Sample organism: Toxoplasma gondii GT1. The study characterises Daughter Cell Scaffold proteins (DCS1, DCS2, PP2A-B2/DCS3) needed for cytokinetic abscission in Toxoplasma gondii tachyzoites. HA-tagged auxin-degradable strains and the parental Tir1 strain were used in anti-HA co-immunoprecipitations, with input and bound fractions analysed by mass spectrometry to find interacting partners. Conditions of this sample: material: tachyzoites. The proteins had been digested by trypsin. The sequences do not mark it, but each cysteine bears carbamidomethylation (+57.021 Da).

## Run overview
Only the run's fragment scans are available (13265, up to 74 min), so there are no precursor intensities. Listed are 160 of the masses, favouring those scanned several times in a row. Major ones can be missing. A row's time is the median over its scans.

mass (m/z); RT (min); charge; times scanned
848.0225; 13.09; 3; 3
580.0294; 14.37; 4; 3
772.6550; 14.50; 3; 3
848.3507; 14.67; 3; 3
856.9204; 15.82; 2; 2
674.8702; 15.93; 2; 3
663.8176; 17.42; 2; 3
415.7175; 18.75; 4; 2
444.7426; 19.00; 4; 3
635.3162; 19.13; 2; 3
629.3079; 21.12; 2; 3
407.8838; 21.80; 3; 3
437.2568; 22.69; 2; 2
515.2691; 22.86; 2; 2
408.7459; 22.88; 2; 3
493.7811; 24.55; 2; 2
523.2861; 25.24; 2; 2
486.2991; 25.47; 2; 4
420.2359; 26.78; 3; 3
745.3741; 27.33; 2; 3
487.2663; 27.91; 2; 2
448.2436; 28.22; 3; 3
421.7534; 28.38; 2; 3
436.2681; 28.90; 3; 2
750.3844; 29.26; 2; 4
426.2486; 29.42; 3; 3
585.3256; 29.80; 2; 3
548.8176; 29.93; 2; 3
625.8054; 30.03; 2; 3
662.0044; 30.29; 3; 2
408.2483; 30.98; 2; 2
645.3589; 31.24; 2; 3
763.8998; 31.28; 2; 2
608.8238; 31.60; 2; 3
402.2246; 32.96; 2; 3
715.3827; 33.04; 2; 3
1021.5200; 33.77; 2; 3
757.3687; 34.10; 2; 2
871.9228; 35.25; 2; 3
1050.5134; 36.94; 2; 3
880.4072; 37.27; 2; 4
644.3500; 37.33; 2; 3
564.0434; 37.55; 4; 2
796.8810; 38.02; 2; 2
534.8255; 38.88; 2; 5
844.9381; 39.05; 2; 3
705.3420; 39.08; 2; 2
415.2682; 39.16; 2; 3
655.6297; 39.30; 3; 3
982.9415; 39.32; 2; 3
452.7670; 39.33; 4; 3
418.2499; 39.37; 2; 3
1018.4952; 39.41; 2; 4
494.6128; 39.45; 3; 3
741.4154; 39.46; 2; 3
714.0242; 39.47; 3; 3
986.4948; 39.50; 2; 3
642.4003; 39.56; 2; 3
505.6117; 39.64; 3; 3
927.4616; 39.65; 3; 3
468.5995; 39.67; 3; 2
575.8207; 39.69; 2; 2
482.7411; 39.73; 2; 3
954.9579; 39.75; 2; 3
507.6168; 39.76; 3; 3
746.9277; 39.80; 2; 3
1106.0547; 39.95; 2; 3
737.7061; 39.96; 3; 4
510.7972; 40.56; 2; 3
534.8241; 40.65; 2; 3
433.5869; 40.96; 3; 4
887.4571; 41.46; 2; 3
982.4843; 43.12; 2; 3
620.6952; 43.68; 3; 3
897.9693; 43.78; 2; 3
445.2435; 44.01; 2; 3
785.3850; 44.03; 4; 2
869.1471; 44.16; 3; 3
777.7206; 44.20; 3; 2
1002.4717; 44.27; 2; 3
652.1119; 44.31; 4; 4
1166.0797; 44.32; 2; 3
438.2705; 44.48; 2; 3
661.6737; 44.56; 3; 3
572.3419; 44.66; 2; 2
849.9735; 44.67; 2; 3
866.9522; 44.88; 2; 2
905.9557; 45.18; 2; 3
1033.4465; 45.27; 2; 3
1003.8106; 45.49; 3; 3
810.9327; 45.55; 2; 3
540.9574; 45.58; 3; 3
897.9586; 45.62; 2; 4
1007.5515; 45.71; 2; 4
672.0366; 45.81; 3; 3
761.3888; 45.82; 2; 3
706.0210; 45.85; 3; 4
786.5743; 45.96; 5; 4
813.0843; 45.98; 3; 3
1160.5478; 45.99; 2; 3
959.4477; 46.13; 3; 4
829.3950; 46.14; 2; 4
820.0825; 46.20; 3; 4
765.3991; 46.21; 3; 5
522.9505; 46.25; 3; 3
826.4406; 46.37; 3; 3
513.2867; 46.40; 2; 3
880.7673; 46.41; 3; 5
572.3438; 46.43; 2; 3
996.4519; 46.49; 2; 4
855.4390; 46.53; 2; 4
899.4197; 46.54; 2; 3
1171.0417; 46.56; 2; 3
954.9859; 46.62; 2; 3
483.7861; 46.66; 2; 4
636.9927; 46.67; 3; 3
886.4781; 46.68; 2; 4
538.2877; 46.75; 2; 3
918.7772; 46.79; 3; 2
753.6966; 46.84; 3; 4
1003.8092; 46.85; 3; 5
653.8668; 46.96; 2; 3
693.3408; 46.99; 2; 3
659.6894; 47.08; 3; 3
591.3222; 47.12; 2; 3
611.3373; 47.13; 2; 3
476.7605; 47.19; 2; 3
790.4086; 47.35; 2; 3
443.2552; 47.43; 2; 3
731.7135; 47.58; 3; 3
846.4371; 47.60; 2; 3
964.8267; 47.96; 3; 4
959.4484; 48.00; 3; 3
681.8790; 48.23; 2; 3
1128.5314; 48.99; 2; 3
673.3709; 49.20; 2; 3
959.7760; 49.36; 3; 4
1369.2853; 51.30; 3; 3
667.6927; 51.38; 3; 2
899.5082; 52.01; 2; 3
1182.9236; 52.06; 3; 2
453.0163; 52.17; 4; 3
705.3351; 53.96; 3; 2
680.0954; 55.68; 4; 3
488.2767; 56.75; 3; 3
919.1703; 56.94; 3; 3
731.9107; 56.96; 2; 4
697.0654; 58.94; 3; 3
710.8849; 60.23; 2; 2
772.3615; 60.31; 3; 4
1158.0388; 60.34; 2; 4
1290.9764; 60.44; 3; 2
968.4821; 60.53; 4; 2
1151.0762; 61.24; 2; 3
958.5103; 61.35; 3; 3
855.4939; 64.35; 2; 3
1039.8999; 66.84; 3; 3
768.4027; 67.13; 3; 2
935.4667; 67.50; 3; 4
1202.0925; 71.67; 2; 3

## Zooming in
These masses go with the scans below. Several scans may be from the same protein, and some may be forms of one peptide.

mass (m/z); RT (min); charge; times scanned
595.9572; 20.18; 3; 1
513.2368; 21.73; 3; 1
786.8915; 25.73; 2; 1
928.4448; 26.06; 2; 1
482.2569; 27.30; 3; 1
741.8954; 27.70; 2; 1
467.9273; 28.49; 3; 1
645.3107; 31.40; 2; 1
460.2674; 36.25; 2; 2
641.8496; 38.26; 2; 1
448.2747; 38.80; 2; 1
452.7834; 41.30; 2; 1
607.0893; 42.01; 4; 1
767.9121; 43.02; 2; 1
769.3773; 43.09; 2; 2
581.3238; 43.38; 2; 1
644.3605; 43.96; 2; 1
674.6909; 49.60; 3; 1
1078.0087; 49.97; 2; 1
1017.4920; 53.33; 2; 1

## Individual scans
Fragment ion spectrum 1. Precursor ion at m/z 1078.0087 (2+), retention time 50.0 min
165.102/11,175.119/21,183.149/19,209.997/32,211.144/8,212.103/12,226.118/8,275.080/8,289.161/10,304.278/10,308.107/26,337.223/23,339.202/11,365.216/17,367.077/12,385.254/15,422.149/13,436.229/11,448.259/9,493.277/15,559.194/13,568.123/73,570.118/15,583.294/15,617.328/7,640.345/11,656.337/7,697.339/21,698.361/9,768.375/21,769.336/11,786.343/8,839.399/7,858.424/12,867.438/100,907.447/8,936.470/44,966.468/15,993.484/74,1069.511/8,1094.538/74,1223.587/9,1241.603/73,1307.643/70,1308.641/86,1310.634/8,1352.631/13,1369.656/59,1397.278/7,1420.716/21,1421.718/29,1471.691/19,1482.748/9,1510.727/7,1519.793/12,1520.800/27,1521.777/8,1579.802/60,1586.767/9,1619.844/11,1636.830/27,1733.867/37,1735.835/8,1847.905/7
Likeliest peptide: FCNPGPIQFTGPAANFFNR, very high, 99%
Source protein: Probable ATP-dependent 6-phosphofructokinase (TGGT1_240890, S7W0F4)
Interpreted peaks:
165.102/11 [n/a],175.119/21 [y1],183.149/19 [int PI-CO],209.997/32 [n/a],211.144/8 [int PI],212.103/12 [int NP],226.118/8 [int GPA],275.080/8 [int CN],289.161/10 [y2],304.278/10 [n/a],308.107/26 [b2],337.223/23 [n/a],339.202/11 [int PIQ],365.216/17 [int PGPI],367.077/12 [n/a],385.254/15 [n/a],422.149/13 [b3],436.229/11 [y3],448.259/9 [n/a],493.277/15 [int PGPIQ],559.194/13 [b5-NH3],568.123/73 [n/a],570.118/15 [n/a],583.294/15 [y4],617.328/7 [n/a],640.345/11 [int PGPIQF],656.337/7 [n/a],697.339/21 [y5],698.361/9 [n/a],768.375/21 [y6],769.336/11 [b7-NH3],786.343/8 [n/a],839.399/7 [y7],858.424/12 [y16-H2O^2],867.438/100 [y16^2],907.447/8 [n/a],936.470/44 [y8],966.468/15 [n/a],993.484/74 [y9],1069.511/8 [precursor-NH3^2],1094.538/74 [y10],1223.587/9 [y11-H2O],1241.603/73 [y11],1307.643/70 [n/a],1308.641/86 [n/a],1310.634/8 [n/a],1352.631/13 [y12-NH3],1369.656/59 [y12],1397.278/7 [n/a],1420.716/21 [n/a],1421.718/29 [n/a],1471.691/19 [n/a],1482.748/9 [y13],1510.727/7 [n/a],1519.793/12 [n/a],1520.800/27 [n/a],1521.777/8 [n/a],1579.802/60 [y14],1586.767/9 [n/a],1619.844/11 [n/a],1636.830/27 [y15],1733.867/37 [y16],1735.835/8 [n/a],1847.905/7 [y17]

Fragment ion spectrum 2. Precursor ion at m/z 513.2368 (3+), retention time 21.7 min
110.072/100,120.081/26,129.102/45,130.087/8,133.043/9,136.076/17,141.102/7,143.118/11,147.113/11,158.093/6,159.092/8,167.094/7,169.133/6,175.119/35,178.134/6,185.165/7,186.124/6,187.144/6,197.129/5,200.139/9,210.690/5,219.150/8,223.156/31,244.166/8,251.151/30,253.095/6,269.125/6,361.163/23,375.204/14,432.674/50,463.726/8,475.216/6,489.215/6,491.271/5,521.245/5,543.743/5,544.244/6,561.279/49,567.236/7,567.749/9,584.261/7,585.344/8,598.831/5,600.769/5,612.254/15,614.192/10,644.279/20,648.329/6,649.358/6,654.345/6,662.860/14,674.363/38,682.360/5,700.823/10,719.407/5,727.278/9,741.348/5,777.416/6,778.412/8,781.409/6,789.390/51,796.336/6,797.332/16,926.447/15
Likeliest peptide: HLSNCHDIWAER, very high, 99%
Source protein: Adenylosuccinate synthetase (TGGT1_279450, S7UHS9)
Interpreted peaks:
110.072/100 [Imm-H],120.081/26 [n/a],129.102/45 [n/a],130.087/8 [n/a],133.043/9 [Imm-C(cam)],136.076/17 [n/a],141.102/7 [n/a],143.118/11 [n/a],147.113/11 [n/a],158.093/6 [y1-NH3],159.092/8 [Imm-W],167.094/7 [n/a],169.133/6 [n/a],175.119/35 [y1],178.134/6 [n/a],185.165/7 [n/a],186.124/6 [n/a],187.144/6 [n/a],197.129/5 [n/a],200.139/9 [n/a],210.690/5 [n/a],219.150/8 [n/a],223.156/31 [a2],244.166/8 [n/a],251.151/30 [b2],253.095/6 [int HD],269.125/6 [n/a],361.163/23 [n/a],375.204/14 [n/a],432.674/50 [b7^2],463.726/8 [y7^2],475.216/6 [n/a],489.215/6 [b8^2],491.271/5 [n/a],521.245/5 [n/a],543.743/5 [y8^2],544.244/6 [y8^2 M+1],561.279/49 [y4],567.236/7 [n/a],567.749/9 [n/a],584.261/7 [a5],585.344/8 [n/a],598.831/5 [n/a],600.769/5 [y9^2],612.254/15 [b5],614.192/10 [n/a],644.279/20 [y10^2],648.329/6 [n/a],649.358/6 [n/a],654.345/6 [n/a],662.860/14 [n/a],674.363/38 [y5],682.360/5 [n/a],700.823/10 [y11^2],719.407/5 [n/a],727.278/9 [n/a],741.348/5 [n/a],777.416/6 [n/a],778.412/8 [n/a],781.409/6 [n/a],789.390/51 [y6],796.336/6 [n/a],797.332/16 [n/a],926.447/15 [y7]

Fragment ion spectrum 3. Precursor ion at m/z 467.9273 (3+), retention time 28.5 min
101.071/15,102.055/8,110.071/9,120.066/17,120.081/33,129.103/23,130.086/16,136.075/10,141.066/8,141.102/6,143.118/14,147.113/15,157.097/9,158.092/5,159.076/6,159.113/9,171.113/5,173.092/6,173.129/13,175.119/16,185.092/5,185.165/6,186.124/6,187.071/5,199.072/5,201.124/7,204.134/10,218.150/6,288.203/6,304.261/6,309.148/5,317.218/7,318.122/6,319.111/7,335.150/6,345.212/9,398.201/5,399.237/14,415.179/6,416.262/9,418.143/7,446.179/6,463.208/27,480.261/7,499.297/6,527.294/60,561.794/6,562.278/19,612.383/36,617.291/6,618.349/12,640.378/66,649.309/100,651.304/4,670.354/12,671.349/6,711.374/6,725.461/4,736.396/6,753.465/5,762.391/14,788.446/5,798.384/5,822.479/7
Likeliest peptide: RIEQLLSVQCR, very high, 99%
Source protein: Adenylosuccinate synthetase (TGGT1_279450, S7UHS9)
Interpreted peaks:
101.071/15 [Imm-Q],102.055/8 [Imm-E],110.071/9 [n/a],120.066/17 [n/a],120.081/33 [n/a],129.103/23 [n/a],130.086/16 [n/a],136.075/10 [n/a],141.066/8 [n/a],141.102/6 [n/a],143.118/14 [n/a],147.113/15 [n/a],157.097/9 [n/a],158.092/5 [y1-NH3],159.076/6 [n/a],159.113/9 [n/a],171.113/5 [n/a],173.092/6 [n/a],173.129/13 [int LS-CO],175.119/16 [y1],185.092/5 [n/a],185.165/6 [n/a],186.124/6 [n/a],187.071/5 [n/a],199.072/5 [n/a],201.124/7 [int LS],204.134/10 [n/a],218.150/6 [n/a],288.203/6 [n/a],304.261/6 [n/a],309.148/5 [n/a],317.218/7 [n/a],318.122/6 [y2-NH3],319.111/7 [n/a],335.150/6 [y2],345.212/9 [n/a],398.201/5 [n/a],399.237/14 [b3],415.179/6 [n/a],416.262/9 [n/a],418.143/7 [n/a],446.179/6 [y3-NH3],463.208/27 [y3],480.261/7 [n/a],499.297/6 [a4],527.294/60 [b4],561.794/6 [n/a],562.278/19 [y4],612.383/36 [a5],617.291/6 [n/a],618.349/12 [n/a],640.378/66 [b5],649.309/100 [y5],651.304/4 [n/a],670.354/12 [n/a],671.349/6 [n/a],711.374/6 [n/a],725.461/4 [n/a],736.396/6 [n/a],753.465/5 [b6],762.391/14 [y6],788.446/5 [n/a],798.384/5 [n/a],822.479/7 [b7-H2O]

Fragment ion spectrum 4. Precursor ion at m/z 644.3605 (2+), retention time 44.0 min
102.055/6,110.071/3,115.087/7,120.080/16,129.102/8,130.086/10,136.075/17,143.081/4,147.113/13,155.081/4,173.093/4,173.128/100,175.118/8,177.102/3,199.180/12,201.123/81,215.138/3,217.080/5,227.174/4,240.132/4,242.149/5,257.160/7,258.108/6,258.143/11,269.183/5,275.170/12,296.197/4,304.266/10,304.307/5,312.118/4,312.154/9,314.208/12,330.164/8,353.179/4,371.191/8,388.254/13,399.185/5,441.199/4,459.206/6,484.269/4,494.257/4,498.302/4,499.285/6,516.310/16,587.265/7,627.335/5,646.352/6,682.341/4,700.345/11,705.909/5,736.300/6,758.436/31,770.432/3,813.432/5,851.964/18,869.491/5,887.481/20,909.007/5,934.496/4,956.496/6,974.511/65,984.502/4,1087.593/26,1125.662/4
Likeliest peptide: SLLSELEQIQK, very high, 99%
Source protein: Adenylosuccinate synthetase (TGGT1_279450, S7UHS9)
Interpreted peaks:
102.055/6 [Imm-E],110.071/3 [n/a],115.087/7 [n/a],120.080/16 [n/a],129.102/8 [y1-H2O],130.086/10 [y1-NH3],136.075/17 [n/a],143.081/4 [n/a],147.113/13 [y1],155.081/4 [n/a],173.093/4 [n/a],173.128/100 [a2],175.118/8 [n/a],177.102/3 [n/a],199.180/12 [int LL-CO],201.123/81 [b2],215.138/3 [n/a],217.080/5 [int SE],227.174/4 [int LL],240.132/4 [n/a],242.149/5 [int QI],257.160/7 [y2-H2O],258.108/6 [int EQ],258.143/11 [y2-NH3],269.183/5 [n/a],275.170/12 [y2],296.197/4 [b3-H2O],304.266/10 [n/a],304.307/5 [n/a],312.118/4 [n/a],312.154/9 [int LSE-H2O],314.208/12 [b3],330.164/8 [int LSE],353.179/4 [int LEQ-H2O],371.191/8 [int LEQ],388.254/13 [y3],399.185/5 [n/a],441.199/4 [n/a],459.206/6 [int SELE],484.269/4 [n/a],494.257/4 [n/a],498.302/4 [y4-H2O],499.285/6 [y4-NH3],516.310/16 [y4],587.265/7 [n/a],627.335/5 [y5-H2O],646.352/6 [n/a],682.341/4 [n/a],700.345/11 [n/a],705.909/5 [n/a],736.300/6 [n/a],758.436/31 [y6],770.432/3 [n/a],813.432/5 [n/a],851.964/18 [n/a],869.491/5 [n/a],887.481/20 [y7],909.007/5 [n/a],934.496/4 [n/a],956.496/6 [y8-H2O],974.511/65 [y8],984.502/4 [n/a],1087.593/26 [y9],1125.662/4 [n/a]

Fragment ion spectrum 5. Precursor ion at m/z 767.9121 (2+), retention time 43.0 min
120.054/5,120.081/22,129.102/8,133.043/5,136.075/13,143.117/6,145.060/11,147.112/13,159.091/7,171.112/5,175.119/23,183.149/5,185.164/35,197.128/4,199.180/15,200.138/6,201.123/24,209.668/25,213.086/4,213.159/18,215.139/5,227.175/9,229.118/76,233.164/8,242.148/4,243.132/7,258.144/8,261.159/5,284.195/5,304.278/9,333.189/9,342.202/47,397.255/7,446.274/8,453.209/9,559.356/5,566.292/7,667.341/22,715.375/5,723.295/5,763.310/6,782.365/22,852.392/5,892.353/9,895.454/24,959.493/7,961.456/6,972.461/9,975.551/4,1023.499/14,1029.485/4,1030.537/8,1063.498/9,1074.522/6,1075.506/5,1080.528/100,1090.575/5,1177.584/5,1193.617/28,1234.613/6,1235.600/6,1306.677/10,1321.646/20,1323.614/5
Likeliest peptide: VELIGQIDTLYDR, very high, 99%
Source protein: Putative vacuolar protein sorting-associated protein 26 (TGGT1_263500, S7WDL4)
Interpreted peaks:
120.054/5 [n/a],120.081/22 [n/a],129.102/8 [n/a],133.043/5 [n/a],136.075/13 [Imm-Y],143.117/6 [int IG-CO],145.060/11 [n/a],147.112/13 [n/a],159.091/7 [n/a],171.112/5 [int IG],175.119/23 [y1],183.149/5 [n/a],185.164/35 [n/a],197.128/4 [int TL-H2O],199.180/15 [int LI-CO],200.138/6 [n/a],201.123/24 [a2],209.668/25 [n/a],213.086/4 [n/a],213.159/18 [n/a],215.139/5 [int TL],227.175/9 [int LI],229.118/76 [b2],233.164/8 [n/a],242.148/4 [int QI],243.132/7 [int EL],258.144/8 [n/a],261.159/5 [n/a],284.195/5 [int LIG],304.278/9 [n/a],333.189/9 [n/a],342.202/47 [b3],397.255/7 [n/a],446.274/8 [n/a],453.209/9 [y3],559.356/5 [n/a],566.292/7 [y4],667.341/22 [y5],715.375/5 [n/a],723.295/5 [n/a],763.310/6 [n/a],782.365/22 [y6],852.392/5 [n/a],892.353/9 [n/a],895.454/24 [y7],959.493/7 [n/a],961.456/6 [n/a],972.461/9 [n/a],975.551/4 [n/a],1023.499/14 [y8],1029.485/4 [n/a],1030.537/8 [n/a],1063.498/9 [y9-NH3],1074.522/6 [n/a],1075.506/5 [n/a],1080.528/100 [y9],1090.575/5 [n/a],1177.584/5 [n/a],1193.617/28 [y10],1234.613/6 [n/a],1235.600/6 [n/a],1306.677/10 [n/a],1321.646/20 [n/a],1323.614/5 [n/a]

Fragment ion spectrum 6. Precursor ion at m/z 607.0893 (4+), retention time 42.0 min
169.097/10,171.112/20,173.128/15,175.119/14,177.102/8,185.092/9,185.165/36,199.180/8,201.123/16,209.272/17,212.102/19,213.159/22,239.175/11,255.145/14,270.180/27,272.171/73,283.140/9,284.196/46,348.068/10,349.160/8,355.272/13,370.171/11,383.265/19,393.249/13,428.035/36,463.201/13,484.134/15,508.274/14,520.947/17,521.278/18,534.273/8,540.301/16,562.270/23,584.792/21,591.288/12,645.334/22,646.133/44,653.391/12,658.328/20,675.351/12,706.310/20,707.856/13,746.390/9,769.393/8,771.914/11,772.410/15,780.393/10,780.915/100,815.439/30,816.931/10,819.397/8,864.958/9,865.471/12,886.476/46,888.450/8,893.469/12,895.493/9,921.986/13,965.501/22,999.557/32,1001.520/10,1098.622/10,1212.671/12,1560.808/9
Likeliest peptide: IGIVLSGGPAPGGHNVIAGLHDFVK, very high, 99%
Source protein: Probable ATP-dependent 6-phosphofructokinase (TGGT1_240890, S7W0F4)
Interpreted peaks:
169.097/10 [n/a],171.112/20 [b2],173.128/15 [n/a],175.119/14 [n/a],177.102/8 [n/a],185.092/9 [n/a],185.165/36 [n/a],199.180/8 [n/a],201.123/16 [n/a],209.272/17 [n/a],212.102/19 [int GGP],213.159/22 [n/a],239.175/11 [n/a],255.145/14 [n/a],270.180/27 [int GIV],272.171/73 [n/a],283.140/9 [int GGPA],284.196/46 [b3],348.068/10 [n/a],349.160/8 [int PGGH],355.272/13 [a4],370.171/11 [n/a],383.265/19 [b4],393.249/13 [y3],428.035/36 [n/a],463.201/13 [int PGGHN],484.134/15 [n/a],508.274/14 [y4],520.947/17 [y15^3],521.278/18 [y15^3 M+1],534.273/8 [n/a],540.301/16 [n/a],562.270/23 [int PGGHNV],584.792/21 [n/a],591.288/12 [n/a],645.334/22 [y5],646.133/44 [n/a],653.391/12 [n/a],658.328/20 [n/a],675.351/12 [n/a],706.310/20 [n/a],707.856/13 [n/a],746.390/9 [n/a],769.393/8 [n/a],771.914/11 [y15-H2O^2],772.410/15 [y15-NH3^2],780.393/10 [n/a],780.915/100 [y15^2],815.439/30 [y7],816.931/10 [n/a],819.397/8 [n/a],864.958/9 [y17^2],865.471/12 [n/a],886.476/46 [y8],888.450/8 [n/a],893.469/12 [y18^2],895.493/9 [n/a],921.986/13 [y19^2],965.501/22 [y20^2],999.557/32 [y9],1001.520/10 [n/a],1098.622/10 [y10],1212.671/12 [y11],1560.808/9 [n/a]

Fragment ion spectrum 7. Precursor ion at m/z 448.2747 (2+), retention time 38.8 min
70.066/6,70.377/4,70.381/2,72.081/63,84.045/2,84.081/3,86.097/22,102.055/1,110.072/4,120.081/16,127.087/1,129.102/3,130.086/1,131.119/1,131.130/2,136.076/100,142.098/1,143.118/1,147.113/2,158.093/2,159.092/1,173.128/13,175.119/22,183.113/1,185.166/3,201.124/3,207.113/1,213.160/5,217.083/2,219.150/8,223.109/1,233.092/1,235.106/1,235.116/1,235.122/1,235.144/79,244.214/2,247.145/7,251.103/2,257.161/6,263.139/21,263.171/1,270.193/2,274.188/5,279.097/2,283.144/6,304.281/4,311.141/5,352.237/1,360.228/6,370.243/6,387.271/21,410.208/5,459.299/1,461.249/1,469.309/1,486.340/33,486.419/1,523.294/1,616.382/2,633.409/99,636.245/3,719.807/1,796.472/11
Likeliest peptide: VYFVLVR, very high, 99%
Source protein: Putative vacuolar protein sorting-associated protein 26 (TGGT1_263500, S7WDL4)
Interpreted peaks:
70.066/6 [n/a],70.377/4 [n/a],70.381/2 [n/a],72.081/63 [Imm-V],84.045/2 [n/a],84.081/3 [n/a],86.097/22 [Imm-L/I],102.055/1 [n/a],110.072/4 [n/a],120.081/16 [Imm-F],127.087/1 [n/a],129.102/3 [n/a],130.086/1 [n/a],131.119/1 [n/a],131.130/2 [n/a],136.076/100 [Imm-Y],142.098/1 [n/a],143.118/1 [n/a],147.113/2 [n/a],158.093/2 [y1-NH3],159.092/1 [n/a],173.128/13 [n/a],175.119/22 [y1],183.113/1 [n/a],185.166/3 [int VL-CO],201.124/3 [n/a],207.113/1 [n/a],213.160/5 [int VL],217.083/2 [n/a],219.150/8 [int FV-CO],223.109/1 [n/a],233.092/1 [n/a],235.106/1 [n/a],235.116/1 [n/a],235.122/1 [n/a],235.144/79 [a2],244.214/2 [n/a],247.145/7 [int FV],251.103/2 [n/a],257.161/6 [y2-NH3],263.139/21 [b2],263.171/1 [n/a],270.193/2 [n/a],274.188/5 [y2],279.097/2 [n/a],283.144/6 [int YF-CO],304.281/4 [n/a],311.141/5 [int YF],352.237/1 [n/a],360.228/6 [int FVL],370.243/6 [y3-NH3],387.271/21 [y3],410.208/5 [b3],459.299/1 [int FVLV],461.249/1 [n/a],469.309/1 [y4-NH3],486.340/33 [y4],486.419/1 [n/a],523.294/1 [int YFVL],616.382/2 [y5-NH3],633.409/99 [y5],636.245/3 [n/a],719.807/1 [n/a],796.472/11 [y6]

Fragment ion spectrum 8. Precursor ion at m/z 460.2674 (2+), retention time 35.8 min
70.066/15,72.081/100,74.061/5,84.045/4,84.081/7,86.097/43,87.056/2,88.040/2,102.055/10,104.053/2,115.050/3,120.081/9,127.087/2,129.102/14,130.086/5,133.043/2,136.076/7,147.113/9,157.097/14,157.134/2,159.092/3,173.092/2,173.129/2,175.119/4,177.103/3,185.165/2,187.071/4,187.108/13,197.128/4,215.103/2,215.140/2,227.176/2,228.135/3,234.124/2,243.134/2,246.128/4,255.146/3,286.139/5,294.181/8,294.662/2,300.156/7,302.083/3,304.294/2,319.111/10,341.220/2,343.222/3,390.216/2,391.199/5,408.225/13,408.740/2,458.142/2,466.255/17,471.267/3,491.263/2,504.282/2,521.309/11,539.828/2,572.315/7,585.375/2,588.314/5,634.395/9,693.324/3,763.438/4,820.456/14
Likeliest peptide: VGELLNFK, very high, 99%
Source protein: Adenylosuccinate synthetase (TGGT1_279450, S7UHS9)
Interpreted peaks:
70.066/15 [n/a],72.081/100 [Imm-V],74.061/5 [n/a],84.045/4 [Imm-E-H2O],84.081/7 [Imm-K-NH3],86.097/43 [Imm-L/I],87.056/2 [Imm-N],88.040/2 [n/a],102.055/10 [Imm-E],104.053/2 [n/a],115.050/3 [n/a],120.081/9 [Imm-F],127.087/2 [n/a],129.102/14 [a2],130.086/5 [y1-NH3],133.043/2 [n/a],136.076/7 [n/a],147.113/9 [y1],157.097/14 [b2],157.134/2 [n/a],159.092/3 [n/a],173.092/2 [n/a],173.129/2 [n/a],175.119/4 [n/a],177.103/3 [n/a],185.165/2 [n/a],187.071/4 [int GE],187.108/13 [n/a],197.128/4 [n/a],215.103/2 [n/a],215.140/2 [int EL-CO],227.176/2 [int LL],228.135/3 [int LN],234.124/2 [n/a],243.134/2 [int EL],246.128/4 [n/a],255.146/3 [n/a],286.139/5 [b3],294.181/8 [y2],294.662/2 [n/a],300.156/7 [int GEL],302.083/3 [n/a],304.294/2 [n/a],319.111/10 [n/a],341.220/2 [int LLN],343.222/3 [n/a],390.216/2 [y3-H2O],391.199/5 [y3-NH3],408.225/13 [y3],408.740/2 [n/a],458.142/2 [n/a],466.255/17 [n/a],471.267/3 [n/a],491.263/2 [n/a],504.282/2 [y4-NH3],521.309/11 [y4],539.828/2 [n/a],572.315/7 [n/a],585.375/2 [n/a],588.314/5 [n/a],634.395/9 [y5],693.324/3 [n/a],763.438/4 [y6],820.456/14 [y7]

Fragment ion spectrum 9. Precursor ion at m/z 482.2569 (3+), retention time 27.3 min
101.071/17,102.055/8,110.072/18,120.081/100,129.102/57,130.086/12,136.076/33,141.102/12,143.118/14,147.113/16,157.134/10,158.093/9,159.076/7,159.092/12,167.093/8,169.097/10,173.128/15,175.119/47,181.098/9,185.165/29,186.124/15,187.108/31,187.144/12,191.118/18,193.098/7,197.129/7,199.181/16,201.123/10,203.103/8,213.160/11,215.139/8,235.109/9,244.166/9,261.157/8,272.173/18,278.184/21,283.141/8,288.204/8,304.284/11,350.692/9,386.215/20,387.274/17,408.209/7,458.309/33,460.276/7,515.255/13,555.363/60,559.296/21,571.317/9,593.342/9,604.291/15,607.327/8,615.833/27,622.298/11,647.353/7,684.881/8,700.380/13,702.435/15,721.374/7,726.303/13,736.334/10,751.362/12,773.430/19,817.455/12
Likeliest peptide: QDAQGKDFPAIVR, very high, 99%
Source protein: Probable ATP-dependent 6-phosphofructokinase (TGGT1_240890, S7W0F4)
Interpreted peaks:
101.071/17 [a1],102.055/8 [n/a],110.072/18 [n/a],120.081/100 [Imm-F],129.102/57 [n/a],130.086/12 [n/a],136.076/33 [n/a],141.102/12 [n/a],143.118/14 [n/a],147.113/16 [n/a],157.134/10 [n/a],158.093/9 [y1-NH3],159.076/7 [n/a],159.092/12 [n/a],167.093/8 [n/a],169.097/10 [n/a],173.128/15 [n/a],175.119/47 [y1],181.098/9 [n/a],185.165/29 [n/a],186.124/15 [n/a],187.108/31 [n/a],187.144/12 [n/a],191.118/18 [n/a],193.098/7 [n/a],197.129/7 [n/a],199.181/16 [n/a],201.123/10 [n/a],203.103/8 [n/a],213.160/11 [n/a],215.139/8 [n/a],235.109/9 [n/a],244.166/9 [n/a],261.157/8 [n/a],272.173/18 [n/a],278.184/21 [y5^2],283.141/8 [n/a],288.204/8 [n/a],304.284/11 [n/a],350.692/9 [n/a],386.215/20 [n/a],387.274/17 [y3],408.209/7 [n/a],458.309/33 [y4],460.276/7 [n/a],515.255/13 [n/a],555.363/60 [y5],559.296/21 [n/a],571.317/9 [n/a],593.342/9 [n/a],604.291/15 [n/a],607.327/8 [n/a],615.833/27 [n/a],622.298/11 [n/a],647.353/7 [n/a],684.881/8 [n/a],700.380/13 [n/a],702.435/15 [y6],721.374/7 [n/a],726.303/13 [b7-NH3],736.334/10 [n/a],751.362/12 [n/a],773.430/19 [n/a],817.455/12 [y7]

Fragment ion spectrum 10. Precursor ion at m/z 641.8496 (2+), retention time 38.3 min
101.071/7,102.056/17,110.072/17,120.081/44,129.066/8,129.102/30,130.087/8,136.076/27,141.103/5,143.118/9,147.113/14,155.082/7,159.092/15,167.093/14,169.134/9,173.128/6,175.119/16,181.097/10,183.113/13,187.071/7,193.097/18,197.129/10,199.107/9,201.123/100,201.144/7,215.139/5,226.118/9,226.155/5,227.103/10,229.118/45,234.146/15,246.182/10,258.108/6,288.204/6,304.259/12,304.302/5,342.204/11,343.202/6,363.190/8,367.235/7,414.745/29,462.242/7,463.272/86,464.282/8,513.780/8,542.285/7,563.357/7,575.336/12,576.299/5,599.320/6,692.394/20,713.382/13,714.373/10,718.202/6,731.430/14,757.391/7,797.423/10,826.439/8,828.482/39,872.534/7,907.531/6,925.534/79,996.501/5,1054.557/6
Likeliest peptide: DLEPPGVLVESK, very high, 99%
Source protein: Putative vacuolar protein sorting-associated protein 26 (TGGT1_263500, S7WDL4)
Interpreted peaks:
101.071/7 [n/a],102.056/17 [Imm-E],110.072/17 [n/a],120.081/44 [n/a],129.066/8 [n/a],129.102/30 [y1-H2O],130.087/8 [y1-NH3],136.076/27 [n/a],141.103/5 [n/a],143.118/9 [n/a],147.113/14 [y1],155.082/7 [int PG],159.092/15 [n/a],167.093/14 [n/a],169.134/9 [n/a],173.128/6 [n/a],175.119/16 [n/a],181.097/10 [n/a],183.113/13 [n/a],187.071/7 [n/a],193.097/18 [n/a],197.129/10 [n/a],199.107/9 [int EP-CO],201.123/100 [a2],201.144/7 [n/a],215.139/5 [n/a],226.118/9 [n/a],226.155/5 [n/a],227.103/10 [int EP],229.118/45 [b2],234.146/15 [y2],246.182/10 [n/a],258.108/6 [n/a],288.204/6 [n/a],304.259/12 [n/a],304.302/5 [n/a],342.204/11 [int LVE],343.202/6 [n/a],363.190/8 [y3],367.235/7 [int PGVL],414.745/29 [y8^2],462.242/7 [n/a],463.272/86 [y9^2],464.282/8 [n/a],513.780/8 [n/a],542.285/7 [n/a],563.357/7 [int PPGVLV],575.336/12 [y5],576.299/5 [n/a],599.320/6 [n/a],692.394/20 [n/a],713.382/13 [n/a],714.373/10 [n/a],718.202/6 [n/a],731.430/14 [y7],757.391/7 [n/a],797.423/10 [n/a],826.439/8 [n/a],828.482/39 [y8],872.534/7 [n/a],907.531/6 [y9-H2O],925.534/79 [y9],996.501/5 [n/a],1054.557/6 [n/a]

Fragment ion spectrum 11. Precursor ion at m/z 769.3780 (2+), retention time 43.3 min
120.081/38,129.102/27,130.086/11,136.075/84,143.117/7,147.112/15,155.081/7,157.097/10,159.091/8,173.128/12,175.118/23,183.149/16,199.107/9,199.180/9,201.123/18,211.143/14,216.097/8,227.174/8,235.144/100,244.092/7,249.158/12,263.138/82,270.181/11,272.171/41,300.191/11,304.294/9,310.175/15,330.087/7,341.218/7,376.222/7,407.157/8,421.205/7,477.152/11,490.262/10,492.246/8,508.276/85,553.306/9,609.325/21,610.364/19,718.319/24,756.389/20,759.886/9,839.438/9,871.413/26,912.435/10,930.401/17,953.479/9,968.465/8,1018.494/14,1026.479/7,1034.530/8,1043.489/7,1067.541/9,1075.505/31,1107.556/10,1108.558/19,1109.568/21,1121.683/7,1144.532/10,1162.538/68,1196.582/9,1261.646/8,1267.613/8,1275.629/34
Likeliest peptide: VYLSGFDFTPTYK, very high, 99%
Source protein: Putative vacuolar protein sorting-associated protein 26 (TGGT1_263500, S7WDL4)
Interpreted peaks:
120.081/38 [Imm-F],129.102/27 [y1-H2O],130.086/11 [y1-NH3],136.075/84 [Imm-Y],143.117/7 [n/a],147.112/15 [y1],155.081/7 [n/a],157.097/10 [n/a],159.091/8 [n/a],173.128/12 [int LS-CO],175.118/23 [n/a],183.149/16 [n/a],199.107/9 [int TP],199.180/9 [n/a],201.123/18 [int LS],211.143/14 [n/a],216.097/8 [n/a],227.174/8 [n/a],235.144/100 [a2],244.092/7 [n/a],249.158/12 [n/a],263.138/82 [b2],270.181/11 [n/a],272.171/41 [n/a],300.191/11 [n/a],304.294/9 [n/a],310.175/15 [y2],330.087/7 [n/a],341.218/7 [n/a],376.222/7 [b3],407.157/8 [int SGFD],421.205/7 [int YLSG],477.152/11 [n/a],490.262/10 [y4-H2O],492.246/8 [n/a],508.276/85 [y4],553.306/9 [n/a],609.325/21 [y5],610.364/19 [n/a],718.319/24 [n/a],756.389/20 [y6],759.886/9 [n/a],839.438/9 [n/a],871.413/26 [y7],912.435/10 [n/a],930.401/17 [n/a],953.479/9 [n/a],968.465/8 [n/a],1018.494/14 [y8],1026.479/7 [n/a],1034.530/8 [n/a],1043.489/7 [n/a],1067.541/9 [n/a],1075.505/31 [y9],1107.556/10 [n/a],1108.558/19 [n/a],1109.568/21 [n/a],1121.683/7 [n/a],1144.532/10 [y10-H2O],1162.538/68 [y10],1196.582/9 [n/a],1261.646/8 [n/a],1267.613/8 [n/a],1275.629/34 [y11]

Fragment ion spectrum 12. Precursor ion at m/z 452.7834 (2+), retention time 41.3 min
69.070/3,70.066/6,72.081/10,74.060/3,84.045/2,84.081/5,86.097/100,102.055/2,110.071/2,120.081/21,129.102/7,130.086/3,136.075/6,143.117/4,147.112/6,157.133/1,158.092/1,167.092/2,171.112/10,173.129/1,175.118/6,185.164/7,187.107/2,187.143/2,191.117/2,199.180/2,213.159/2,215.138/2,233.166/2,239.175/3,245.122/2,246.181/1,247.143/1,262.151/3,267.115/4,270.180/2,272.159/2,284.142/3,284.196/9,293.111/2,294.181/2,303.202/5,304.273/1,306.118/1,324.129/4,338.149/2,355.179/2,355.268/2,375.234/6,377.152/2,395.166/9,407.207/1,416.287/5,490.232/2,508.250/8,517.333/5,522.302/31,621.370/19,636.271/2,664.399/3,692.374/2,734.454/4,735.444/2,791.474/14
Likeliest peptide: IGLVFISR, very high, 99%
Source protein: Probable ATP-dependent 6-phosphofructokinase (TGGT1_240890, S7W0F4)
Interpreted peaks:
69.070/3 [n/a],70.066/6 [n/a],72.081/10 [Imm-V],74.060/3 [n/a],84.045/2 [n/a],84.081/5 [n/a],86.097/100 [Imm-L/I],102.055/2 [n/a],110.071/2 [n/a],120.081/21 [Imm-F],129.102/7 [n/a],130.086/3 [n/a],136.075/6 [n/a],143.117/4 [a2],147.112/6 [n/a],157.133/1 [n/a],158.092/1 [y1-NH3],167.092/2 [n/a],171.112/10 [b2],173.129/1 [n/a],175.118/6 [y1],185.164/7 [int LV-CO],187.107/2 [n/a],187.143/2 [n/a],191.117/2 [n/a],199.180/2 [n/a],213.159/2 [int LV],215.138/2 [n/a],233.166/2 [n/a],239.175/3 [n/a],245.122/2 [y2-NH3],246.181/1 [n/a],247.143/1 [int VF],262.151/3 [y2],267.115/4 [n/a],270.180/2 [int GLV],272.159/2 [n/a],284.142/3 [n/a],284.196/9 [b3],293.111/2 [n/a],294.181/2 [n/a],303.202/5 [n/a],304.273/1 [n/a],306.118/1 [n/a],324.129/4 [n/a],338.149/2 [n/a],355.179/2 [n/a],355.268/2 [n/a],375.234/6 [y3],377.152/2 [n/a],395.166/9 [n/a],407.207/1 [n/a],416.287/5 [n/a],490.232/2 [n/a],508.250/8 [n/a],517.333/5 [n/a],522.302/31 [y4],621.370/19 [y5],636.271/2 [n/a],664.399/3 [n/a],692.374/2 [n/a],734.454/4 [y6],735.444/2 [n/a],791.474/14 [y7]

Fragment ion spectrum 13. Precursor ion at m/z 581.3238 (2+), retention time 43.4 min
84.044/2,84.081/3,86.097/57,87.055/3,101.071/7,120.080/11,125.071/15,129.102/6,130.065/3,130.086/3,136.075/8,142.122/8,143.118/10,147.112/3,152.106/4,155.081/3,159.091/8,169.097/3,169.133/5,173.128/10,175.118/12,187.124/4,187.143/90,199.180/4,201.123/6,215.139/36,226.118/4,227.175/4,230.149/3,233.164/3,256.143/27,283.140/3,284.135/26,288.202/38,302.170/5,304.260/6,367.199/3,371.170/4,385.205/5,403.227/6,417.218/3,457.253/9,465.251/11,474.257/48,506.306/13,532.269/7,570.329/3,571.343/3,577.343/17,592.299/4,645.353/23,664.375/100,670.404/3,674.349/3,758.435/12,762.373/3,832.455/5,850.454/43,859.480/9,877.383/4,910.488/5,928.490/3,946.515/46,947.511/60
Likeliest peptide: LTPWSAALFR, very high, 99%
Source protein: Probable ATP-dependent 6-phosphofructokinase (TGGT1_240890, S7W0F4)
Interpreted peaks:
84.044/2 [n/a],84.081/3 [n/a],86.097/57 [Imm-L/I],87.055/3 [n/a],101.071/7 [n/a],120.080/11 [Imm-F],125.071/15 [n/a],129.102/6 [n/a],130.065/3 [n/a],130.086/3 [n/a],136.075/8 [n/a],142.122/8 [n/a],143.118/10 [n/a],147.112/3 [n/a],152.106/4 [n/a],155.081/3 [n/a],159.091/8 [Imm-W],169.097/3 [n/a],169.133/5 [n/a],173.128/10 [n/a],175.118/12 [y1],187.124/4 [n/a],187.143/90 [a2],199.180/4 [n/a],201.123/6 [n/a],215.139/36 [b2],226.118/4 [n/a],227.175/4 [n/a],230.149/3 [n/a],233.164/3 [n/a],256.143/27 [n/a],283.140/3 [n/a],284.135/26 [n/a],288.202/38 [n/a],302.170/5 [n/a],304.260/6 [n/a],367.199/3 [n/a],371.170/4 [int PWS],385.205/5 [n/a],403.227/6 [n/a],417.218/3 [y7-NH3^2],457.253/9 [n/a],465.251/11 [y8-H2O^2],474.257/48 [y8^2],506.306/13 [y4],532.269/7 [n/a],570.329/3 [n/a],571.343/3 [n/a],577.343/17 [y5],592.299/4 [n/a],645.353/23 [n/a],664.375/100 [y6],670.404/3 [n/a],674.349/3 [n/a],758.435/12 [n/a],762.373/3 [n/a],832.455/5 [n/a],850.454/43 [y7],859.480/9 [n/a],877.383/4 [n/a],910.488/5 [n/a],928.490/3 [n/a],946.515/46 [n/a],947.511/60 [y8]

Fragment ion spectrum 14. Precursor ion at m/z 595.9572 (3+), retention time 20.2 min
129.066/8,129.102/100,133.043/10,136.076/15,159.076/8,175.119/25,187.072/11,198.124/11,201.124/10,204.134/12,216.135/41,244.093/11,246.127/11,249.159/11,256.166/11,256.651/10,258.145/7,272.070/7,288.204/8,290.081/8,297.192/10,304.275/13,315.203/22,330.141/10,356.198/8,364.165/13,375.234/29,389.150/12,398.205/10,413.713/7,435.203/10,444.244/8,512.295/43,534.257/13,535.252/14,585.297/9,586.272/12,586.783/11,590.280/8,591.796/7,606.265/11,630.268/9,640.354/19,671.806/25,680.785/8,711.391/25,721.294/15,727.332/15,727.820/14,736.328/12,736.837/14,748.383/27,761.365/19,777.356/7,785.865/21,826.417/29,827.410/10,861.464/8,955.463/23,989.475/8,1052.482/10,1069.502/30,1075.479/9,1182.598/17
Likeliest peptide: SKVECLNEDAQHSIR, very high, 99%
Source protein: Proteasome-interacting thioredoxin domain-containing protein (TGGT1_218530, S7V1D3)
Interpreted peaks:
129.066/8 [n/a],129.102/100 [n/a],133.043/10 [Imm-C(cam)],136.076/15 [n/a],159.076/8 [int DA-CO],175.119/25 [y1],187.072/11 [int DA],198.124/11 [b2-H2O],201.124/10 [int SI],204.134/12 [n/a],216.135/41 [b2],244.093/11 [int NE],246.127/11 [n/a],249.159/11 [n/a],256.166/11 [n/a],256.651/10 [y4^2],258.145/7 [n/a],272.070/7 [int EC-H2O],288.204/8 [y2],290.081/8 [int EC],297.192/10 [b3-H2O],304.275/13 [n/a],315.203/22 [b3],330.141/10 [n/a],356.198/8 [y6^2],364.165/13 [n/a],375.234/29 [y3],389.150/12 [int VEC],398.205/10 [n/a],413.713/7 [y7^2],435.203/10 [n/a],444.244/8 [b4],512.295/43 [y4],534.257/13 [n/a],535.252/14 [y9^2],585.297/9 [n/a],586.272/12 [b5-H2O],586.783/11 [n/a],590.280/8 [precursor-NH3^3],591.796/7 [y10^2],606.265/11 [n/a],630.268/9 [n/a],640.354/19 [y5],671.806/25 [y11^2],680.785/8 [n/a],711.391/25 [y6],721.294/15 [n/a],727.332/15 [y12-H2O^2],727.820/14 [y12-NH3^2],736.328/12 [y12^2],736.837/14 [n/a],748.383/27 [n/a],761.365/19 [n/a],777.356/7 [y13-NH3^2],785.865/21 [y13^2],826.417/29 [y7],827.410/10 [n/a],861.464/8 [n/a],955.463/23 [y8],989.475/8 [n/a],1052.482/10 [y9-NH3],1069.502/30 [y9],1075.479/9 [b9],1182.598/17 [y10]

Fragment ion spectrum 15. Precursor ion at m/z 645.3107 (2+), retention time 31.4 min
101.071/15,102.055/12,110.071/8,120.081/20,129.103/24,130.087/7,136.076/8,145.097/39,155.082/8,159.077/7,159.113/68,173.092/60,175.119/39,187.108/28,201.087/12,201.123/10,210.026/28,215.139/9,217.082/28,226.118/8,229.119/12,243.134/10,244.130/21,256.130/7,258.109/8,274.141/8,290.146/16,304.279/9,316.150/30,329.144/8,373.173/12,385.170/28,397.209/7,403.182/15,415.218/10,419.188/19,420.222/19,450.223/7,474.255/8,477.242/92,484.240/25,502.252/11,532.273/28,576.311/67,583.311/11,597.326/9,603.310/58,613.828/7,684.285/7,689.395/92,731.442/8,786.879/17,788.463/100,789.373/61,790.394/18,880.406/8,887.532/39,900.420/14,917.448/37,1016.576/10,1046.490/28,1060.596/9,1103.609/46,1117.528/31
Likeliest peptide: TAAEQWALEDR, very high, 99%
Source protein: Probable ATP-dependent 6-phosphofructokinase (TGGT1_240890, S7W0F4)
Interpreted peaks:
101.071/15 [Imm-Q],102.055/12 [Imm-E],110.071/8 [n/a],120.081/20 [n/a],129.103/24 [n/a],130.087/7 [n/a],136.076/8 [n/a],145.097/39 [a2],155.082/8 [b2-H2O],159.077/7 [n/a],159.113/68 [n/a],173.092/60 [b2],175.119/39 [y1],187.108/28 [n/a],201.087/12 [n/a],201.123/10 [n/a],210.026/28 [n/a],215.139/9 [n/a],217.082/28 [n/a],226.118/8 [b3-H2O],229.119/12 [n/a],243.134/10 [n/a],244.130/21 [b3],256.130/7 [n/a],258.109/8 [n/a],274.141/8 [n/a],290.146/16 [y2],304.279/9 [n/a],316.150/30 [n/a],329.144/8 [int AEQ],373.173/12 [b4],385.170/28 [n/a],397.209/7 [n/a],403.182/15 [n/a],415.218/10 [n/a],419.188/19 [y3],420.222/19 [n/a],450.223/7 [y7-H2O^2],474.255/8 [n/a],477.242/92 [n/a],484.240/25 [n/a],502.252/11 [n/a],532.273/28 [y4],576.311/67 [n/a],583.311/11 [n/a],597.326/9 [n/a],603.310/58 [y5],613.828/7 [n/a],684.285/7 [n/a],689.395/92 [n/a],731.442/8 [n/a],786.879/17 [n/a],788.463/100 [n/a],789.373/61 [n/a],790.394/18 [n/a],880.406/8 [n/a],887.532/39 [n/a],900.420/14 [y7-NH3],917.448/37 [y7],1016.576/10 [n/a],1046.490/28 [y8],1060.596/9 [n/a],1103.609/46 [n/a],1117.528/31 [y9]
Likely also present: SVSEVVLVGGSTR, 2+, precursor 645.36. Ions: b2 187.108, b3 274.141, b4 403.182, y4 420.222, y5 477.242, b5 502.252, y6 576.311, y7 689.395, y8 788.463, y9 887.532, y10 1016.576, y11 1103.609

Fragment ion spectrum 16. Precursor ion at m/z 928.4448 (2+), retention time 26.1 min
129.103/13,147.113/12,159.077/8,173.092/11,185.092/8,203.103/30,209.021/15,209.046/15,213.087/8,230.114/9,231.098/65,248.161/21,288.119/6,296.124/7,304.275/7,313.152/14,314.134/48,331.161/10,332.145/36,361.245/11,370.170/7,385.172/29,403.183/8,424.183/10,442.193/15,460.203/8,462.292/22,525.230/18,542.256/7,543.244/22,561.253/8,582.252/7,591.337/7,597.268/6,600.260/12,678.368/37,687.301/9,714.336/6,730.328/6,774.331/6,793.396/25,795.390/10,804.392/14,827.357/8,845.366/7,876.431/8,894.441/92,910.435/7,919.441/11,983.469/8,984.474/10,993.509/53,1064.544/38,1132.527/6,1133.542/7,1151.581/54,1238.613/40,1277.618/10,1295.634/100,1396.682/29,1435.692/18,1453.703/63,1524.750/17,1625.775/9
Likeliest peptide: TETAGTGSSAVTDSETLTK, very high, 99%
Source protein: Putative vacuolar protein sorting-associated protein 26 (TGGT1_263500, S7WDL4)
Interpreted peaks:
129.103/13 [y1-H2O],147.113/12 [y1],159.077/8 [int GT],173.092/11 [int TA],185.092/8 [n/a],203.103/30 [a2],209.021/15 [n/a],209.046/15 [n/a],213.087/8 [b2-H2O],230.114/9 [int TAG],231.098/65 [b2],248.161/21 [y2],288.119/6 [n/a],296.124/7 [n/a],304.275/7 [n/a],313.152/14 [n/a],314.134/48 [b3-H2O],331.161/10 [int TAGT],332.145/36 [b3],361.245/11 [y3],370.170/7 [n/a],385.172/29 [b4-H2O],403.183/8 [b4],424.183/10 [n/a],442.193/15 [b5-H2O],460.203/8 [b5],462.292/22 [y4],525.230/18 [n/a],542.256/7 [n/a],543.244/22 [b6-H2O],561.253/8 [b6],582.252/7 [n/a],591.337/7 [y5],597.268/6 [n/a],600.260/12 [b7-H2O],678.368/37 [y6],687.301/9 [b8-H2O],714.336/6 [n/a],730.328/6 [n/a],774.331/6 [b9-H2O],793.396/25 [y7],795.390/10 [n/a],804.392/14 [y17-H2O^2],827.357/8 [n/a],845.366/7 [b10-H2O],876.431/8 [y8-H2O],894.441/92 [y8],910.435/7 [n/a],919.441/11 [precursor-H2O^2],983.469/8 [n/a],984.474/10 [n/a],993.509/53 [y9],1064.544/38 [y10],1132.527/6 [n/a],1133.542/7 [n/a],1151.581/54 [y11],1238.613/40 [y12],1277.618/10 [y13-H2O],1295.634/100 [y13],1396.682/29 [y14],1435.692/18 [y15-H2O],1453.703/63 [y15],1524.750/17 [y16],1625.775/9 [y17]

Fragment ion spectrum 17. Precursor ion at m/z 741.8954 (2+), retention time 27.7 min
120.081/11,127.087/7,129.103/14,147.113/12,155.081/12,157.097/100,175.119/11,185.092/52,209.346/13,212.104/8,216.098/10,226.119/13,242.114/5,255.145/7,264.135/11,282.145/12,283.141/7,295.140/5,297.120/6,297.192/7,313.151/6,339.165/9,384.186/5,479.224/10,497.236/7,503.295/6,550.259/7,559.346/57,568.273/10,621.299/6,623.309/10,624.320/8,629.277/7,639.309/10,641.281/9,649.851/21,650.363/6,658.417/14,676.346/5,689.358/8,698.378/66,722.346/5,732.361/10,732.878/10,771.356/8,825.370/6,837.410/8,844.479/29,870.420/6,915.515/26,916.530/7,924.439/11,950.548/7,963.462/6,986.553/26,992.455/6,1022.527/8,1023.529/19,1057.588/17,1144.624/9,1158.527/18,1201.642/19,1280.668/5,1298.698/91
Likeliest peptide: SPPGSAAAGEVPTTIK, very high, 99%
Source protein: Proteasome-interacting thioredoxin domain-containing protein (TGGT1_218530, S7V1D3)
Interpreted peaks:
120.081/11 [n/a],127.087/7 [int PG-CO],129.103/14 [y1-H2O],147.113/12 [y1],155.081/12 [int PG],157.097/100 [a2],175.119/11 [n/a],185.092/52 [b2],209.346/13 [n/a],212.104/8 [n/a],216.098/10 [int GSA],226.119/13 [n/a],242.114/5 [int PGS],255.145/7 [n/a],264.135/11 [b3-H2O],282.145/12 [b3],283.141/7 [n/a],295.140/5 [n/a],297.120/6 [n/a],297.192/7 [n/a],313.151/6 [int PGSA],339.165/9 [b4],384.186/5 [int PGSAA],479.224/10 [b6-H2O],497.236/7 [b6],503.295/6 [n/a],550.259/7 [b7-H2O],559.346/57 [y5],568.273/10 [b7],621.299/6 [b8-H2O],623.309/10 [n/a],624.320/8 [n/a],629.277/7 [n/a],639.309/10 [b8],641.281/9 [n/a],649.851/21 [y14^2],650.363/6 [n/a],658.417/14 [y6],676.346/5 [n/a],689.358/8 [n/a],698.378/66 [y15^2],722.346/5 [n/a],732.361/10 [n/a],732.878/10 [n/a],771.356/8 [n/a],825.370/6 [b10],837.410/8 [n/a],844.479/29 [y8],870.420/6 [n/a],915.515/26 [y9],916.530/7 [n/a],924.439/11 [b11],950.548/7 [n/a],963.462/6 [n/a],986.553/26 [y10],992.455/6 [n/a],1022.527/8 [n/a],1023.529/19 [n/a],1057.588/17 [y11],1144.624/9 [y12],1158.527/18 [n/a],1201.642/19 [y13],1280.668/5 [n/a],1298.698/91 [y14]

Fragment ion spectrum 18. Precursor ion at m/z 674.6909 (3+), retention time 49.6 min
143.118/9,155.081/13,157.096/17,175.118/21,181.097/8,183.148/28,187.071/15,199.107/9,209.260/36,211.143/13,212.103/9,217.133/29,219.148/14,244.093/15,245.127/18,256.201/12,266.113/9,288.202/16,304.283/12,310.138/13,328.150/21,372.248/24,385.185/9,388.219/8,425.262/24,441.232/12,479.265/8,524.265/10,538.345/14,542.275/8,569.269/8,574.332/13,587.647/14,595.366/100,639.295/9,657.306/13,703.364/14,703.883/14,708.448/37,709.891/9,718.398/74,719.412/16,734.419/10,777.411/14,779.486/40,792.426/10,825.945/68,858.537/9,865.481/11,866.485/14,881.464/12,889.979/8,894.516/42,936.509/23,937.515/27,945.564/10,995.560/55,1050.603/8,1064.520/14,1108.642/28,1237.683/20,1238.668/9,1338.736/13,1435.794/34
Likeliest peptide: VGEGPFPTELTDAIGLHLR, very high, 99%
Source protein: Adenylosuccinate synthetase (TGGT1_279450, S7UHS9)
Interpreted peaks:
143.118/9 [n/a],155.081/13 [int GP],157.096/17 [b2],175.118/21 [y1],181.097/8 [int PT-H2O],183.148/28 [n/a],187.071/15 [int GE],199.107/9 [int PT],209.260/36 [n/a],211.143/13 [n/a],212.103/9 [n/a],217.133/29 [int PF-CO],219.148/14 [n/a],244.093/15 [int GEG],245.127/18 [int PF],256.201/12 [n/a],266.113/9 [n/a],288.202/16 [y2],304.283/12 [n/a],310.138/13 [int PTE-H2O],328.150/21 [int PTE],372.248/24 [n/a],385.185/9 [n/a],388.219/8 [n/a],425.262/24 [y3],441.232/12 [int PTEL],479.265/8 [n/a],524.265/10 [n/a],538.345/14 [y4],542.275/8 [n/a],569.269/8 [b6-H2O],574.332/13 [n/a],587.647/14 [n/a],595.366/100 [y5],639.295/9 [n/a],657.306/13 [int PTELTD],703.364/14 [n/a],703.883/14 [n/a],708.448/37 [y6],709.891/9 [y13-NH3^2],718.398/74 [y13^2],719.412/16 [n/a],734.419/10 [n/a],777.411/14 [n/a],779.486/40 [y7],792.426/10 [n/a],825.945/68 [n/a],858.537/9 [n/a],865.481/11 [n/a],866.485/14 [n/a],881.464/12 [n/a],889.979/8 [n/a],894.516/42 [y8],936.509/23 [n/a],937.515/27 [n/a],945.564/10 [n/a],995.560/55 [y9],1050.603/8 [n/a],1064.520/14 [n/a],1108.642/28 [y10],1237.683/20 [y11],1238.668/9 [n/a],1338.736/13 [y12],1435.794/34 [y13]

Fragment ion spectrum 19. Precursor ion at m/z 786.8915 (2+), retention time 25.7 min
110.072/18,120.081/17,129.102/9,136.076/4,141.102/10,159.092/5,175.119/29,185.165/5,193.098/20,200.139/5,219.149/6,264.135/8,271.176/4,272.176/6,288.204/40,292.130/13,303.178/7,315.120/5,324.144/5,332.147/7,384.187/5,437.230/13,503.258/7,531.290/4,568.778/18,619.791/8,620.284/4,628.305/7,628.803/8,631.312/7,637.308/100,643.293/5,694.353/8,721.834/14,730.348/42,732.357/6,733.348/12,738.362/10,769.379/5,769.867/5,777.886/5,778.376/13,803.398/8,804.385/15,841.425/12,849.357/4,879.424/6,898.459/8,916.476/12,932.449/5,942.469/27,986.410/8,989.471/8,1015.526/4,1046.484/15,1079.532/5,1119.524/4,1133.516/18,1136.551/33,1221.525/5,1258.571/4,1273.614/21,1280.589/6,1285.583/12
Likeliest peptide: no reliable match

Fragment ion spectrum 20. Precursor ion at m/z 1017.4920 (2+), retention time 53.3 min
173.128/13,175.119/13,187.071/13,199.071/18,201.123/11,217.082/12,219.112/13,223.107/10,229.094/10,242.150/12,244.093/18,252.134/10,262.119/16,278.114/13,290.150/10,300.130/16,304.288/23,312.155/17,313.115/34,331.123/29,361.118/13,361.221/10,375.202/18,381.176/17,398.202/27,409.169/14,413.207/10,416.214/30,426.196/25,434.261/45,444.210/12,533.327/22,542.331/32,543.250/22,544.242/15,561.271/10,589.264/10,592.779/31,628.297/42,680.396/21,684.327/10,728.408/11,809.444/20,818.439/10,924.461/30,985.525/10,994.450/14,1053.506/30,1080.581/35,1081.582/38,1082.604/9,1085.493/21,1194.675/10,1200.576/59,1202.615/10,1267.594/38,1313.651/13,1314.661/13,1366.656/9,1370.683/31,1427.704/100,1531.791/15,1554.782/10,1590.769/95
Likeliest peptide: GGESIYGGLFEDEFVSSLK, very high, 99%
Source protein: Peptidyl-prolyl cis-trans isomerase (TGGT1_289250, A0A125YZ76)
Interpreted peaks:
173.128/13 [int SI-CO],175.119/13 [n/a],187.071/13 [int GE],199.071/18 [int ES-H2O],201.123/11 [int SI],217.082/12 [int ES],219.112/13 [n/a],223.107/10 [n/a],229.094/10 [n/a],242.150/12 [n/a],244.093/18 [b3],252.134/10 [n/a],262.119/16 [n/a],278.114/13 [int YGG],290.150/10 [n/a],300.130/16 [n/a],304.288/23 [n/a],312.155/17 [n/a],313.115/34 [b4-H2O],331.123/29 [b4],361.118/13 [n/a],361.221/10 [n/a],375.202/18 [int GGLF],381.176/17 [n/a],398.202/27 [n/a],409.169/14 [n/a],413.207/10 [n/a],416.214/30 [a5],426.196/25 [b5-H2O],434.261/45 [y4],444.210/12 [b5],533.327/22 [y5],542.331/32 [n/a],543.250/22 [n/a],544.242/15 [n/a],561.271/10 [n/a],589.264/10 [b6-H2O],592.779/31 [n/a],628.297/42 [n/a],680.396/21 [y6],684.327/10 [n/a],728.408/11 [n/a],809.444/20 [y7],818.439/10 [n/a],924.461/30 [y8],985.525/10 [n/a],994.450/14 [n/a],1053.506/30 [y9],1080.581/35 [n/a],1081.582/38 [n/a],1082.604/9 [n/a],1085.493/21 [n/a],1194.675/10 [n/a],1200.576/59 [y10],1202.615/10 [n/a],1267.594/38 [n/a],1313.651/13 [y11],1314.661/13 [y11 M+1],1366.656/9 [n/a],1370.683/31 [y12],1427.704/100 [y13],1531.791/15 [n/a],1554.782/10 [n/a],1590.769/95 [y14]

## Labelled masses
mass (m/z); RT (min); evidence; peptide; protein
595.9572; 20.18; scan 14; SKVECLNEDAQHSIR; Proteasome-interacting thioredoxin domain-containing protein (S7V1D3)
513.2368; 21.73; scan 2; HLSNCHDIWAER; Adenylosuccinate synthetase (S7UHS9)
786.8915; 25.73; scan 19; unlabelled; -
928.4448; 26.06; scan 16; TETAGTGSSAVTDSETLTK; Putative vacuolar protein sorting-associated protein 26 (S7WDL4)
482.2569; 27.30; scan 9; QDAQGKDFPAIVR; Probable ATP-dependent 6-phosphofructokinase (S7W0F4)
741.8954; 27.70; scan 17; SPPGSAAAGEVPTTIK; Proteasome-interacting thioredoxin domain-containing protein (S7V1D3)
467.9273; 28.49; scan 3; RIEQLLSVQCR; Adenylosuccinate synthetase (S7UHS9)
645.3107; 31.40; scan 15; TAAEQWALEDR; Probable ATP-dependent 6-phosphofructokinase (S7W0F4)
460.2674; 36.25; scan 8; VGELLNFK; Adenylosuccinate synthetase (S7UHS9)
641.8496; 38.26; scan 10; DLEPPGVLVESK; Putative vacuolar protein sorting-associated protein 26 (S7WDL4)
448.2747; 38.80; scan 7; VYFVLVR; Putative vacuolar protein sorting-associated protein 26 (S7WDL4)
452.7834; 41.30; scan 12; IGLVFISR; Probable ATP-dependent 6-phosphofructokinase (S7W0F4)
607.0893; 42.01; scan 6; IGIVLSGGPAPGGHNVIAGLHDFVK; Probable ATP-dependent 6-phosphofructokinase (S7W0F4)
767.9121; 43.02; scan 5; VELIGQIDTLYDR; Putative vacuolar protein sorting-associated protein 26 (S7WDL4)
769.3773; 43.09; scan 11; VYLSGFDFTPTYK; Putative vacuolar protein sorting-associated protein 26 (S7WDL4)
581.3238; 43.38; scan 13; LTPWSAALFR; Probable ATP-dependent 6-phosphofructokinase (S7W0F4)
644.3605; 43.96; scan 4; SLLSELEQIQK; Adenylosuccinate synthetase (S7UHS9)
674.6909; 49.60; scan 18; VGEGPFPTELTDAIGLHLR; Adenylosuccinate synthetase (S7UHS9)
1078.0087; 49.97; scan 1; FCNPGPIQFTGPAANFFNR; Probable ATP-dependent 6-phosphofructokinase (S7W0F4)
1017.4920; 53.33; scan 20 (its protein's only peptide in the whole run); GGESIYGGLFEDEFVSSLK; Peptidyl-prolyl cis-trans isomerase (A0A125YZ76) (rests on one peptide)

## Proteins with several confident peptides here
- Scans 1, 6, 9, 12, 13 and 15: 6 peptides of Probable ATP-dependent 6-phosphofructokinase (TGGT1_240890, S7W0F4). These scans cover residues 229-253, 626-638, 791-798, 1080-1089 and 1267-1296 of its 1399 residues.
- Scans 2, 3, 4, 8 and 18: 5 peptides of Adenylosuccinate synthetase (TGGT1_279450, S7UHS9). These scans cover residues 13-24, 110-120, 182-189, 302-320 and 433-443 of its 460 residues.
- Scans 5, 7, 10, 11 and 16: 5 peptides of Putative vacuolar protein sorting-associated protein 26 (TGGT1_263500, S7WDL4). These scans cover residues 137-149, 161-172, 263-269, 282-300 and 318-330 of its 368 residues.
- Scans 14 and 17: 2 peptides of Proteasome-interacting thioredoxin domain-containing protein (TGGT1_218530, S7V1D3). These scans cover residues 181-195 and 235-250 of its 345 residues.